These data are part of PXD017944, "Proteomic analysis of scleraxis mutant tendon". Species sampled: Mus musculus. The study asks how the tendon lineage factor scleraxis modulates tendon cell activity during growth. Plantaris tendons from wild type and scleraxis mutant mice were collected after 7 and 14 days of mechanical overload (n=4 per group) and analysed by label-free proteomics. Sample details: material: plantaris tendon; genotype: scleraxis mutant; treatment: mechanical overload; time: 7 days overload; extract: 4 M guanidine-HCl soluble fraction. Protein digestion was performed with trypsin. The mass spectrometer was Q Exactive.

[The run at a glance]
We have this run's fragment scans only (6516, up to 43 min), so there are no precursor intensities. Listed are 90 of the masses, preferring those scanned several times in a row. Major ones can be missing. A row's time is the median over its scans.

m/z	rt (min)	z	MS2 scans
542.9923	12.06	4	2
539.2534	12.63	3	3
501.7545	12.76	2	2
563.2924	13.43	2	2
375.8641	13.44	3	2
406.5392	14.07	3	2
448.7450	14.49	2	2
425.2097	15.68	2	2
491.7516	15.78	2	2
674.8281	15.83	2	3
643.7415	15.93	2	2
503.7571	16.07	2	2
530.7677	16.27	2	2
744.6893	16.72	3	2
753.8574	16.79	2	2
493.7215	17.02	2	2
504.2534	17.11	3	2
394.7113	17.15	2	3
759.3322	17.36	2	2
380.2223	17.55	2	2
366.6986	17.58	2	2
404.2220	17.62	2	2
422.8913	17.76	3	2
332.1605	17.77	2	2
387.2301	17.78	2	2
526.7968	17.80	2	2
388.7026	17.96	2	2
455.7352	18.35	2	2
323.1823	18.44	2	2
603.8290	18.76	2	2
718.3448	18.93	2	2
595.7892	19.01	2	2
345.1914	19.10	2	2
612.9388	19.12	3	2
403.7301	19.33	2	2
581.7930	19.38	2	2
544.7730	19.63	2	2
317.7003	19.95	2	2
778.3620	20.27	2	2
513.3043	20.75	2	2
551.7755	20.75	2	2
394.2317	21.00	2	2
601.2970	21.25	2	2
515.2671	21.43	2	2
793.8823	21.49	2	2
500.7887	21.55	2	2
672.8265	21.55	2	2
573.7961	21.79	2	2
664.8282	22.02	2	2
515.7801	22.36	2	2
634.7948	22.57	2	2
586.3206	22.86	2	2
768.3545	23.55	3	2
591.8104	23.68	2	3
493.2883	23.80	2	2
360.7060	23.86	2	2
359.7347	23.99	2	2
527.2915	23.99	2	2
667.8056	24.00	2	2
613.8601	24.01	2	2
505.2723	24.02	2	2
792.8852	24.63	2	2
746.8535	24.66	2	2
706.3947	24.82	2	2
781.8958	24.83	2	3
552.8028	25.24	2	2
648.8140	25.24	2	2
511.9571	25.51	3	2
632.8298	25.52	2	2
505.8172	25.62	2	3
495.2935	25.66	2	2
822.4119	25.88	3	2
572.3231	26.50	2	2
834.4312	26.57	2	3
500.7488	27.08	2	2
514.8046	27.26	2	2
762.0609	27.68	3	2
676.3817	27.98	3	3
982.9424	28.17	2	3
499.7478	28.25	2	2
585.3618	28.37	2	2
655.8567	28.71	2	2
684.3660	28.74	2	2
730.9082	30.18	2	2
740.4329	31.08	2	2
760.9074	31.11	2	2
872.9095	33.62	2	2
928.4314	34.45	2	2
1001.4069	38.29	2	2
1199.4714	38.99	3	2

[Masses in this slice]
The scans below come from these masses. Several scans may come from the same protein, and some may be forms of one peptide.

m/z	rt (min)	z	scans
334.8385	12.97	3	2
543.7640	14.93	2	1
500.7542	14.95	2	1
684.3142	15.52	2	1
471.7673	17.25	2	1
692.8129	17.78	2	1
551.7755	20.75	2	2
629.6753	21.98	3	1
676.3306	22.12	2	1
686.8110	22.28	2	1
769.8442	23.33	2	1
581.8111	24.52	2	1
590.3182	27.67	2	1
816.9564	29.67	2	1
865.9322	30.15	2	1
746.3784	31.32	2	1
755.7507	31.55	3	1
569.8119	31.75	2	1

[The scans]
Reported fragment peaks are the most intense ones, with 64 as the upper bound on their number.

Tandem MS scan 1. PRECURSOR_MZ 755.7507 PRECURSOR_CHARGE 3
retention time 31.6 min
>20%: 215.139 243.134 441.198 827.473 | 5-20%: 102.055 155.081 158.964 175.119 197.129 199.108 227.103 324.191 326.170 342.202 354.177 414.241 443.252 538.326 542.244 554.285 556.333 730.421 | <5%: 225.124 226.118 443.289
Leading candidate: ELVITPEVDLSEIPGAQISVR
How sure: fairly high
Matched peaks:
m/z 102.055: a1
m/z 155.081: internal PG
m/z 175.119: y1
m/z 199.108: internal TP
m/z 215.139: a2
m/z 225.124: b2-H2O
m/z 226.118: internal PGA
m/z 227.103: internal PE
m/z 243.134: b2
m/z 324.191: b3-H2O
m/z 326.170: internal PEV
m/z 342.202: b3
m/z 354.177: internal PGAQ
m/z 414.241: y8^2
m/z 441.198: internal PEVD
m/z 443.252: internal LSEI
m/z 538.326: b5-H2O
m/z 554.285: internal PEVDL
m/z 556.333: b5
m/z 730.421: y7
m/z 827.473: y8

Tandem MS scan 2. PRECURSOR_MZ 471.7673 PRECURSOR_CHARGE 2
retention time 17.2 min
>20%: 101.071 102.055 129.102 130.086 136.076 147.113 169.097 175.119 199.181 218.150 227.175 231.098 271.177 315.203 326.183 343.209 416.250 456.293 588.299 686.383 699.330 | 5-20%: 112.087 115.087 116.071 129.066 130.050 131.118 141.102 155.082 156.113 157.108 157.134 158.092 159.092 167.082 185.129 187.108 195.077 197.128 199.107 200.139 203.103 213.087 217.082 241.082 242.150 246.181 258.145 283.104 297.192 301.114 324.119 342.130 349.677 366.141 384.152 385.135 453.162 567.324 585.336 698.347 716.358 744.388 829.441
Leading candidate: LLQGDTPAK
How sure: high
Matched peaks:
m/z 101.071: immonium Q
m/z 129.102: y1-H2O
m/z 130.086: y1-NH3
m/z 147.113: y1
m/z 199.181: a2
m/z 200.139: y2-H2O
m/z 218.150: y2
m/z 227.175: b2
m/z 297.192: y3-H2O
m/z 301.114: internal QGD
m/z 315.203: y3
m/z 349.677: y7-H2O^2
m/z 416.250: y4
m/z 588.299: y6
m/z 698.347: y7-H2O
m/z 699.330: y7-NH3
m/z 716.358: y7
m/z 829.441: y8

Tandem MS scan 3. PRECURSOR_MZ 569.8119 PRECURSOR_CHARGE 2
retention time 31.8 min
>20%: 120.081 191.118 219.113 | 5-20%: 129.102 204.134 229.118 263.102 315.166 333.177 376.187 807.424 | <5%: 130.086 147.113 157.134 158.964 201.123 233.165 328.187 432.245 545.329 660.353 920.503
Leading candidate: FALFDLVEGK
How sure: high
Matched peaks:
m/z 120.081: immonium F
m/z 129.102: y1-H2O
m/z 130.086: y1-NH3
m/z 147.113: y1
m/z 191.118: a2
m/z 201.123: internal DL-CO
m/z 204.134: y2
m/z 219.113: b2
m/z 229.118: internal DL
m/z 263.102: internal FD
m/z 315.166: y3-H2O
m/z 328.187: internal DLV
m/z 333.177: y3
m/z 376.187: internal LFD
m/z 432.245: y4
m/z 545.329: y5
m/z 660.353: y6
m/z 807.424: y7
m/z 920.503: y8

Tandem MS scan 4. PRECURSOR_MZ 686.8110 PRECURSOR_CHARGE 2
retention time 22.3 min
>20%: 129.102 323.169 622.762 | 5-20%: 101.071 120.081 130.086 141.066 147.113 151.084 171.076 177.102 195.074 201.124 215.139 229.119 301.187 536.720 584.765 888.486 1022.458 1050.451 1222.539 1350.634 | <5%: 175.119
Leading candidate: unassigned

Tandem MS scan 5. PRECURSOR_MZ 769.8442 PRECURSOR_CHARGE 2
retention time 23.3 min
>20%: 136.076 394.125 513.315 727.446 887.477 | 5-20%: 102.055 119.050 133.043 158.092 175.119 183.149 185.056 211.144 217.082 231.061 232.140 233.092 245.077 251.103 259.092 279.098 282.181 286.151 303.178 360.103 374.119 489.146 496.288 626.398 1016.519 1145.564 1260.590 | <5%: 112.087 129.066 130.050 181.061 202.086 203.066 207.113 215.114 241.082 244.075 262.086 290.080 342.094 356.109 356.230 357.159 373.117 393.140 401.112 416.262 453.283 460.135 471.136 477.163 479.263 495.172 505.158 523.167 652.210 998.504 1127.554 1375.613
Leading candidate: YDDEEC[Carbamidomethyl]TLPIAGR
How sure: high
Matched peaks:
m/z 102.055: immonium E
m/z 112.087: immonium R-NH3
m/z 129.066: internal AG
m/z 133.043: immonium C(cam)
m/z 136.076: immonium Y
m/z 158.092: y1-NH3
m/z 175.119: y1
m/z 183.149: internal LP-CO
m/z 203.066: internal DD-CO
m/z 211.144: internal LP
m/z 215.114: y2-NH3
m/z 217.082: internal DE-CO
m/z 231.061: internal DD
m/z 232.140: y2
m/z 241.082: internal EE-H2O
m/z 244.075: internal C[Carbamidomethyl]T-H2O
m/z 245.077: internal DE
m/z 251.103: a2
m/z 259.092: internal EE
m/z 262.086: internal C[Carbamidomethyl]T
m/z 279.098: b2
m/z 282.181: internal PIA
m/z 286.151: y3-NH3
m/z 290.080: internal EC[Carbamidomethyl]
m/z 303.178: y3
m/z 342.094: internal DDE-H2O
m/z 356.109: internal DEE-H2O
m/z 360.103: internal DDE
m/z 374.119: internal DEE
m/z 394.125: b3
m/z 416.262: y4
m/z 489.146: internal DDEE
m/z 495.172: a4
m/z 496.288: y5-NH3
m/z 505.158: b4-H2O
m/z 513.315: y5
m/z 523.167: b4
m/z 626.398: y6
m/z 652.210: b5
m/z 727.446: y7
m/z 887.477: y8
m/z 998.504: y9-H2O
m/z 1016.519: y9
m/z 1127.554: y10-H2O
m/z 1145.564: y10
m/z 1260.590: y11
m/z 1375.613: y12

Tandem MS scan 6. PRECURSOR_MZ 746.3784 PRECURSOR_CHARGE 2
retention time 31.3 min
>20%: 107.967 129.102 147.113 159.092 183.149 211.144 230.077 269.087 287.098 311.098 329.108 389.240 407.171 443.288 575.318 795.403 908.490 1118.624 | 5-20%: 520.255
Leading candidate: DNGSPILGYWLEK
How sure: high
Matched peaks:
m/z 129.102: y1-H2O
m/z 147.113: y1
m/z 159.092: immonium W
m/z 183.149: internal PI-CO
m/z 211.144: internal PI
m/z 230.077: b2
m/z 269.087: b3-H2O
m/z 287.098: b3
m/z 389.240: y3
m/z 407.171: internal GYW
m/z 520.255: internal LGYW
m/z 575.318: y4
m/z 795.403: y6
m/z 908.490: y7
m/z 1118.624: y9

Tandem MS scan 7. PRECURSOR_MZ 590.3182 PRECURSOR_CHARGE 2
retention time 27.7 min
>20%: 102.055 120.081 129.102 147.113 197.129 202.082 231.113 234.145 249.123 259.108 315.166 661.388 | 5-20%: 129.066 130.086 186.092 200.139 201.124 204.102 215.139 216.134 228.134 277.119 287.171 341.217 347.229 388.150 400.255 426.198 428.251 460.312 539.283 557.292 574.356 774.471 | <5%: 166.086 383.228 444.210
Leading candidate: EFEISNLISK
How sure: high
Matched peaks:
m/z 102.055: a1
m/z 120.081: immonium F
m/z 129.102: y1-H2O
m/z 130.086: y1-NH3
m/z 147.113: y1
m/z 200.139: internal NL-CO
m/z 201.124: internal IS
m/z 202.082: internal SN
m/z 216.134: y2-H2O
m/z 228.134: internal NL
m/z 234.145: y2
m/z 249.123: a2
m/z 259.108: b2-H2O
m/z 277.119: b2
m/z 315.166: internal ISN
m/z 341.217: internal NLI
m/z 347.229: y3
m/z 388.150: b3-H2O
m/z 428.251: internal ISNL
m/z 444.210: internal EISN
m/z 460.312: y4
m/z 574.356: y5
m/z 661.388: y6
m/z 774.471: y7

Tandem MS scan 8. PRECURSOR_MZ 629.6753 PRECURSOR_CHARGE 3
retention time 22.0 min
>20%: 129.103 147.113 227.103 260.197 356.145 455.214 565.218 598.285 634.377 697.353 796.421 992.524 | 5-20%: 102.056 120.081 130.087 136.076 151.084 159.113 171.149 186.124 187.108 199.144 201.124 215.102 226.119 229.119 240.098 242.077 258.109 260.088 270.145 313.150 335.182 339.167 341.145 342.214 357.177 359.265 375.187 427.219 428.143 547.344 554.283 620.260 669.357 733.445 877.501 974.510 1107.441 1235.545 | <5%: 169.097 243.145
Leading candidate: GGKPEEVVVDGSVSSTVLK
How sure: high
Matched peaks:
m/z 102.056: immonium E
m/z 129.103: y1-H2O
m/z 130.087: y1-NH3
m/z 147.113: y1
m/z 226.119: b3-NH3
m/z 242.077: internal DGS-H2O
m/z 243.145: b3
m/z 260.088: internal DGS
m/z 260.197: y2
m/z 356.145: internal PEE
m/z 359.265: y3
m/z 375.187: internal VSST
m/z 455.214: internal PEEV
m/z 547.344: y5
m/z 554.283: internal PEEVV
m/z 598.285: b6
m/z 634.377: y6
m/z 669.357: a7
m/z 697.353: b7
m/z 733.445: y7
m/z 796.421: b8
m/z 877.501: y9
m/z 974.510: y10-H2O
m/z 992.524: y10

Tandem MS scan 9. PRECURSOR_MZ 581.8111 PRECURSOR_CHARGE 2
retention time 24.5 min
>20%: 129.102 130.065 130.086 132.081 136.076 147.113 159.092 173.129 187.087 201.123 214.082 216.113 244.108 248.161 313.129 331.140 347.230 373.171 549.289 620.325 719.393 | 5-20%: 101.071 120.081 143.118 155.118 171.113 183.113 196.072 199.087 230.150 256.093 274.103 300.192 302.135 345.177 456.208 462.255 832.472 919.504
Leading candidate: GWSIVASDVTK
How sure: high
Matched peaks:
m/z 129.102: y1-H2O
m/z 130.086: y1-NH3
m/z 143.118: internal VA-CO
m/z 147.113: y1
m/z 159.092: immonium W
m/z 171.113: internal VA
m/z 173.129: internal SI-CO
m/z 183.113: internal SI-H2O
m/z 201.123: internal SI
m/z 216.113: a2
m/z 230.150: y2-H2O
m/z 244.108: b2
m/z 248.161: y2
m/z 256.093: internal ASD-H2O
m/z 274.103: internal ASD
m/z 300.192: internal SIV
m/z 302.135: internal SDV
m/z 313.129: b3-H2O
m/z 331.140: b3
m/z 347.230: y3
m/z 373.171: internal VASD
m/z 462.255: y4
m/z 549.289: y5
m/z 620.325: y6
m/z 719.393: y7
m/z 832.472: y8
m/z 919.504: y9

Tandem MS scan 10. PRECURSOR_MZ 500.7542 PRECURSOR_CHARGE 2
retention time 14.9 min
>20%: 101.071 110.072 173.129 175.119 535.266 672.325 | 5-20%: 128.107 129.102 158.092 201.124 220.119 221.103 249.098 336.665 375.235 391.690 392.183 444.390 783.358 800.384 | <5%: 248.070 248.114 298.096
Leading candidate: SIQHC[Carbamidomethyl]SIR
How sure: high
Matched peaks:
m/z 101.071: immonium Q
m/z 110.072: immonium H
m/z 158.092: y1-NH3
m/z 173.129: a2
m/z 175.119: y1
m/z 201.124: b2
m/z 248.070: internal C[Carbamidomethyl]S
m/z 298.096: internal HC[Carbamidomethyl]
m/z 336.665: y5^2
m/z 375.235: y3
m/z 391.690: y6-H2O^2
m/z 392.183: y6-NH3^2
m/z 535.266: y4
m/z 672.325: y5
m/z 783.358: y6-NH3
m/z 800.384: y6

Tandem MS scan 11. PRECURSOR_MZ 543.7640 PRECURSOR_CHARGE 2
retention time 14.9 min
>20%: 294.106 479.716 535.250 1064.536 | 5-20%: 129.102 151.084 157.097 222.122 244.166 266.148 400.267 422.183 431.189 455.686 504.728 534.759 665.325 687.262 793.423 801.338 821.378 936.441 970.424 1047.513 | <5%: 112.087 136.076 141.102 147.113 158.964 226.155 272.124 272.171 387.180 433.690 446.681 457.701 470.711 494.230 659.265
Leading candidate: VGDTYERPK + a sodium ion in place of a proton (+21.982 Da) (site open)
How sure: fairly high
Matched peaks:
m/z 112.087: immonium R-NH3
m/z 129.102: a2
m/z 136.076: immonium Y
m/z 147.113: y1
m/z 157.097: b2
m/z 226.155: y2-H2O
m/z 244.166: y2
m/z 294.106: b3
m/z 400.267: y3
m/z 422.183: b7^2
m/z 470.711: b8^2
m/z 494.230: y8^2
m/z 534.759: parent-H2O^2
m/z 535.250: parent-NH3^2
m/z 659.265: a6
m/z 687.262: b6
m/z 793.423: y6
m/z 970.424: y8-NH3

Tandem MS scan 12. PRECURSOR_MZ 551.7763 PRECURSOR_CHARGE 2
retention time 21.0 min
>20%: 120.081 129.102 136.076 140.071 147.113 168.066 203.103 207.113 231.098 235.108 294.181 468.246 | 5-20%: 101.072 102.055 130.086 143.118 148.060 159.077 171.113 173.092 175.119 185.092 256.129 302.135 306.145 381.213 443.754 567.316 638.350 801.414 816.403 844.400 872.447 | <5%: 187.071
Leading candidate: TEAYAVSSFK
How sure: high
Matched peaks:
m/z 102.055: immonium E
m/z 120.081: immonium F
m/z 129.102: y1-H2O
m/z 130.086: y1-NH3
m/z 136.076: immonium Y
m/z 143.118: internal AV-CO
m/z 147.113: y1
m/z 171.113: internal AV
m/z 203.103: a2
m/z 207.113: internal AY-CO
m/z 231.098: b2
m/z 235.108: internal AY
m/z 294.181: y2
m/z 302.135: b3
m/z 306.145: internal AYA
m/z 381.213: y3
m/z 468.246: y4
m/z 567.316: y5
m/z 638.350: y6
m/z 801.414: y7
m/z 872.447: y8

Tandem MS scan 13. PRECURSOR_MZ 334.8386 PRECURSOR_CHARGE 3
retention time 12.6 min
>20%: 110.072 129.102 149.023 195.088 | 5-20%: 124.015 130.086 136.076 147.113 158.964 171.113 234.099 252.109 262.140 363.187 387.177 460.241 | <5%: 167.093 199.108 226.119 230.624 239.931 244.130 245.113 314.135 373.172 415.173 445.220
Leading candidate: HGGYKPTDK
How sure: high
Matched peaks:
m/z 110.072: immonium H
m/z 129.102: y1-H2O
m/z 130.086: y1-NH3
m/z 136.076: immonium Y
m/z 147.113: y1
m/z 167.093: a2
m/z 171.113: internal PT-CO
m/z 195.088: b2
m/z 199.108: internal PT
m/z 230.624: y4^2
m/z 234.099: b3-H2O
m/z 244.130: y2-H2O
m/z 245.113: y2-NH3
m/z 252.109: b3
m/z 262.140: y2
m/z 314.135: internal PTD
m/z 363.187: y3
m/z 387.177: a4
m/z 415.173: b4
m/z 460.241: y4

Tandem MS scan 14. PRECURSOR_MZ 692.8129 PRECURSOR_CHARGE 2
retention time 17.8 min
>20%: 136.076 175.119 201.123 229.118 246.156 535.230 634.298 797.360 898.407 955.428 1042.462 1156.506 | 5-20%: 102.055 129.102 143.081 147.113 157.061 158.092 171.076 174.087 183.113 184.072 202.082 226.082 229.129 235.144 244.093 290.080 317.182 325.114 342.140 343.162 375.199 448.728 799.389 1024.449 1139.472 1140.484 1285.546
Leading candidate: VENSGTYVC[Carbamidomethyl]EAR
How sure: high
Matched peaks:
m/z 102.055: immonium E
m/z 136.076: immonium Y
m/z 158.092: y1-NH3
m/z 174.087: internal NS-CO
m/z 175.119: y1
m/z 184.072: internal NS-H2O
m/z 201.123: a2
m/z 202.082: internal NS
m/z 226.082: internal EN-H2O
m/z 229.118: b2
m/z 229.129: y2-NH3
m/z 244.093: internal EN
m/z 246.156: y2
m/z 290.080: internal C[Carbamidomethyl]E
m/z 343.162: b3
m/z 375.199: y3
m/z 535.230: y4
m/z 634.298: y5
m/z 797.360: y6
m/z 898.407: y7
m/z 955.428: y8
m/z 1024.449: y9-H2O
m/z 1042.462: y9
m/z 1139.472: b10
m/z 1140.484: b10 M+1
m/z 1156.506: y10
m/z 1285.546: y11

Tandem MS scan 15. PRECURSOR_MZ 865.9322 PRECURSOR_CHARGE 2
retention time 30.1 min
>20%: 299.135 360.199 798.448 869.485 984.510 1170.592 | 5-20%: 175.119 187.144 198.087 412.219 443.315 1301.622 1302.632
Leading candidate: GSATLMWDAPLLDGGAR
How sure: fairly high
Matched peaks:
m/z 175.119: y1
m/z 198.087: b3-H2O
m/z 299.135: b4-H2O
m/z 360.199: y4
m/z 412.219: b5-H2O
m/z 798.448: y8
m/z 869.485: y9
m/z 984.510: y10
m/z 1170.592: y11
m/z 1301.622: y12
m/z 1302.632: y12 M+1

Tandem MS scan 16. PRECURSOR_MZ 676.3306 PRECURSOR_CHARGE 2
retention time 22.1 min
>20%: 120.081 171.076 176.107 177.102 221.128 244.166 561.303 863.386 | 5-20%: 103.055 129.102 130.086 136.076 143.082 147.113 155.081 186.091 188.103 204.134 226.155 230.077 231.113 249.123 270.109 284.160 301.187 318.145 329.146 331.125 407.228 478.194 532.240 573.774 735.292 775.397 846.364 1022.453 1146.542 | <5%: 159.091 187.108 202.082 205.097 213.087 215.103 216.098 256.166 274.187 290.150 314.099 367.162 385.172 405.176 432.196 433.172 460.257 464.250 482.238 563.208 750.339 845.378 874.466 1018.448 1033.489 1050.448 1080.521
Leading candidate: FTNDVVDPGYPK
How sure: high
Matched peaks:
m/z 120.081: immonium F
m/z 129.102: y1-H2O
m/z 130.086: y1-NH3
m/z 136.076: immonium Y
m/z 147.113: y1
m/z 155.081: internal PG
m/z 187.108: internal DV-CO
m/z 188.103: internal TN-CO
m/z 202.082: internal ND-CO
m/z 213.087: internal DP
m/z 215.103: internal DV
m/z 216.098: internal TN
m/z 221.128: a2
m/z 226.155: y2-H2O
m/z 230.077: internal ND
m/z 231.113: b2-H2O
m/z 244.166: y2
m/z 249.123: b2
m/z 270.109: internal DPG
m/z 318.145: internal PGY
m/z 329.146: internal NDV
m/z 331.125: internal TND
m/z 407.228: y3
m/z 433.172: internal DPGY
m/z 464.250: y4
m/z 478.194: b4
m/z 561.303: y5
m/z 775.397: y7
m/z 874.466: y8

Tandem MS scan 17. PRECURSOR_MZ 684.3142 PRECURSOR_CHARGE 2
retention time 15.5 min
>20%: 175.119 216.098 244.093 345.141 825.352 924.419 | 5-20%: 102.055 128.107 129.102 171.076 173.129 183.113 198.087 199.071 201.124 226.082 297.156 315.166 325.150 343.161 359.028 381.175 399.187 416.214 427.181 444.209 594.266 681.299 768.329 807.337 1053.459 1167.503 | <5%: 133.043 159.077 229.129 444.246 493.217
Leading candidate: VTNEVGSSTC[Carbamidomethyl]SAR
How sure: high
Matched peaks:
m/z 102.055: immonium E
m/z 133.043: immonium C(cam)
m/z 159.077: internal SA
m/z 173.129: a2
m/z 175.119: y1
m/z 183.113: b2-H2O
m/z 198.087: internal TN-H2O
m/z 201.124: b2
m/z 216.098: internal TN
m/z 226.082: internal NE-H2O
m/z 229.129: y2-NH3
m/z 244.093: internal NE
m/z 297.156: b3-H2O
m/z 315.166: b3
m/z 325.150: internal NEV-H2O
m/z 343.161: internal NEV
m/z 345.141: internal TNE
m/z 416.214: a4
m/z 427.181: b4-NH3
m/z 444.209: b4
m/z 493.217: y4
m/z 594.266: y5
m/z 681.299: y6
m/z 768.329: y7
m/z 807.337: y8-H2O
m/z 825.352: y8
m/z 924.419: y9
m/z 1053.459: y10
m/z 1167.503: y11

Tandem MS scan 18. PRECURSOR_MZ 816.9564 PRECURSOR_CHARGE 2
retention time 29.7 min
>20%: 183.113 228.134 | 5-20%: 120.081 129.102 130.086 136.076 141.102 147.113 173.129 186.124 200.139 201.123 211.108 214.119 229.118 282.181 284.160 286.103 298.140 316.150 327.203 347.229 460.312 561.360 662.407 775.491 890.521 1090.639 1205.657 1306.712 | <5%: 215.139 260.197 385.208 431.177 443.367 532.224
Leading candidate: INVTDSLDLTTLSIK
How sure: high
Matched peaks:
m/z 129.102: y1-H2O
m/z 130.086: y1-NH3
m/z 147.113: y1
m/z 173.129: internal VT-CO
m/z 183.113: internal VT-H2O
m/z 186.124: internal NV-CO
m/z 200.139: a2
m/z 201.123: internal VT
m/z 211.108: b2-NH3
m/z 214.119: internal NV
m/z 215.139: internal LT
m/z 228.134: b2
m/z 229.118: internal LD
m/z 260.197: y2
m/z 298.140: internal VTD-H2O
m/z 316.150: internal VTD
m/z 327.203: b3
m/z 347.229: y3
m/z 431.177: internal DSLD
m/z 460.312: y4
m/z 561.360: y5
m/z 662.407: y6
m/z 775.491: y7
m/z 890.521: y8
m/z 1090.639: y10
m/z 1205.657: y11
m/z 1306.712: y12

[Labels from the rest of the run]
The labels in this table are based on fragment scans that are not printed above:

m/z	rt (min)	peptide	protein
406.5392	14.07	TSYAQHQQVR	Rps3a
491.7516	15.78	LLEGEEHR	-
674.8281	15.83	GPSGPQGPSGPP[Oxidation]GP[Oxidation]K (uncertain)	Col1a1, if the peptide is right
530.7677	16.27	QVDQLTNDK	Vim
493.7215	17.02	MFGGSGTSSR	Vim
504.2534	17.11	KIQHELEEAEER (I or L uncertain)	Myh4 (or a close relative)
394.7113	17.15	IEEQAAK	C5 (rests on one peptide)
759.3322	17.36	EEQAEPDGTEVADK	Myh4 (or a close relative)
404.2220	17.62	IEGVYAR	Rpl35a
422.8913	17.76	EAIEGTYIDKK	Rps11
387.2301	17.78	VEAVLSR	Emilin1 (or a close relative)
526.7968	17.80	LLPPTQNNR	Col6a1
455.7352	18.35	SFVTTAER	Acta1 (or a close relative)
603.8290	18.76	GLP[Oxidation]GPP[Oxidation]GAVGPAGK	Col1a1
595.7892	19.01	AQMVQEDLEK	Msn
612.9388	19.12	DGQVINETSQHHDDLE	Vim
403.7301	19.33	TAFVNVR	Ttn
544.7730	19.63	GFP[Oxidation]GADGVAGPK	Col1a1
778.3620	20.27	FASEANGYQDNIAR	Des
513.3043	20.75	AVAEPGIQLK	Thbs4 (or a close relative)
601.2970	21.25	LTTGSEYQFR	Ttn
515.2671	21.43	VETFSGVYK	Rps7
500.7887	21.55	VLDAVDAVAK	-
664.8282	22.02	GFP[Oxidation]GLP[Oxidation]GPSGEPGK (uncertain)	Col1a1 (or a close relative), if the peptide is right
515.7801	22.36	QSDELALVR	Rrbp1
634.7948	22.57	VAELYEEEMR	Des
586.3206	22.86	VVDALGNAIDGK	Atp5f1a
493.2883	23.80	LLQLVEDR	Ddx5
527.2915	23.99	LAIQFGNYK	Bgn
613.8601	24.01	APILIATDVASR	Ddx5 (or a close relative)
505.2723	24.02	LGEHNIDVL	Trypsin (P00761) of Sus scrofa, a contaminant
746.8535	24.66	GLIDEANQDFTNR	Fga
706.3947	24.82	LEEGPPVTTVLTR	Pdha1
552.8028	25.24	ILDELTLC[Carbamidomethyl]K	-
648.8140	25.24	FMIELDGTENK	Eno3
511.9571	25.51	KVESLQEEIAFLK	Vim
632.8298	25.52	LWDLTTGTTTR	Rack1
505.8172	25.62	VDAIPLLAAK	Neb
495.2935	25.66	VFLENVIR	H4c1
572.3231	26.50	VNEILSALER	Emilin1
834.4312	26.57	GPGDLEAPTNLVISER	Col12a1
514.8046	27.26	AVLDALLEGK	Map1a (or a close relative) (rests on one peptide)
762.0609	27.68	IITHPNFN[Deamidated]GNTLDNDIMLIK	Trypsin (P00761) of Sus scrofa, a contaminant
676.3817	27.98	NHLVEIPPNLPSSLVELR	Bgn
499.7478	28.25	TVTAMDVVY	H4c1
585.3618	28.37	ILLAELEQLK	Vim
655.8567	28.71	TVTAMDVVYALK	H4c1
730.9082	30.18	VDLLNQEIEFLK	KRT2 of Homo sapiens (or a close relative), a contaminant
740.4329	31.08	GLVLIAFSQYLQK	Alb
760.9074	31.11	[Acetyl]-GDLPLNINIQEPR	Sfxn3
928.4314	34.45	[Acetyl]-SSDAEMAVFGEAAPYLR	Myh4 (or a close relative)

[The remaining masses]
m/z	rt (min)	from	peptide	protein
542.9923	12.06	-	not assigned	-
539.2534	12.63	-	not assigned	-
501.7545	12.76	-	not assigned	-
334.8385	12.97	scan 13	HGGYKPTDK	Ckm
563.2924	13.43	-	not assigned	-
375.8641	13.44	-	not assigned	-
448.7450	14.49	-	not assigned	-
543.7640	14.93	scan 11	VGDTYERPK + a sodium ion in place of a proton (+21.982 Da) (site open)	Fn1
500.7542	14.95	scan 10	SIQHC[Carbamidomethyl]SIR	Fbn1
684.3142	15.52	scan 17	VTNEVGSSTC[Carbamidomethyl]SAR	Ttn
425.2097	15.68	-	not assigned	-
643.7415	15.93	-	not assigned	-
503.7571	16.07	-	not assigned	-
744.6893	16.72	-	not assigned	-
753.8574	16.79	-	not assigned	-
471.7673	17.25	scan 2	LLQGDTPAK	Postn
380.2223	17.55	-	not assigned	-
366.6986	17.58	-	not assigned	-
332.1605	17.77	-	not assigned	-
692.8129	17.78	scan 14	VENSGTYVC[Carbamidomethyl]EAR	Ttn
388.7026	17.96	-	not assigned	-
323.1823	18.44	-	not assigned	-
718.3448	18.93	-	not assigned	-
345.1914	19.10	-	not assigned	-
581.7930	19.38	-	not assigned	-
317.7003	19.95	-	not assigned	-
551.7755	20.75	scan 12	TEAYAVSSFK	Ttn
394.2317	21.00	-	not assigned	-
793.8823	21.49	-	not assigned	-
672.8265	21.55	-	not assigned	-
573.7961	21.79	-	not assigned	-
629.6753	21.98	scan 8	GGKPEEVVVDGSVSSTVLK	Col14a1
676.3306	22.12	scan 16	FTNDVVDPGYPK	Prg4
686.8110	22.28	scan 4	not assigned	-
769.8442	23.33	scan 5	YDDEEC[Carbamidomethyl]TLPIAGR	Fbn1
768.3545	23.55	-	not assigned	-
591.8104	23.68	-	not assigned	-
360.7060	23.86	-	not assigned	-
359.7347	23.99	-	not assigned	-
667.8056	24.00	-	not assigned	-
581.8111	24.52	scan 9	GWSIVASDVTK	Ttn
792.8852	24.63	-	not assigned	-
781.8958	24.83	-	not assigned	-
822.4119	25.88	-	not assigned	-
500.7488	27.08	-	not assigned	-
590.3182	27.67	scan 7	EFEISNLISK	Myh8
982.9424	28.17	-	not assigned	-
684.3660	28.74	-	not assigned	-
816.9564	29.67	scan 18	INVTDSLDLTTLSIK	Ttn
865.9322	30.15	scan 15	GSATLMWDAPLLDGGAR	Ttn
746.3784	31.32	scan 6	DNGSPILGYWLEK	Ttn
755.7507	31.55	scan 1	ELVITPEVDLSEIPGAQISVR	Ttn
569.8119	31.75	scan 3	FALFDLVEGK	Myom1
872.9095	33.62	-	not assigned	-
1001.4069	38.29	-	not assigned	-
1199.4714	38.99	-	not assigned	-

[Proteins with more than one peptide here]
- Scans 1, 6, 9, 12, 14, 15, 17 and 18: 8 peptides of Titin (Ttn, A2ASS6). These scans cover residues 5355-5367, 5814-5825, 16717-16729, 19836-19846, 25065-25079, 29345-29365, 30252-30268 and 34280-34289 of its 35213 residues.
- Scans 5 and 10: 2 peptides of Fibrillin-1 (Fbn1, Q61554). These scans cover residues 115-122 and 964-976 of its 2873 residues.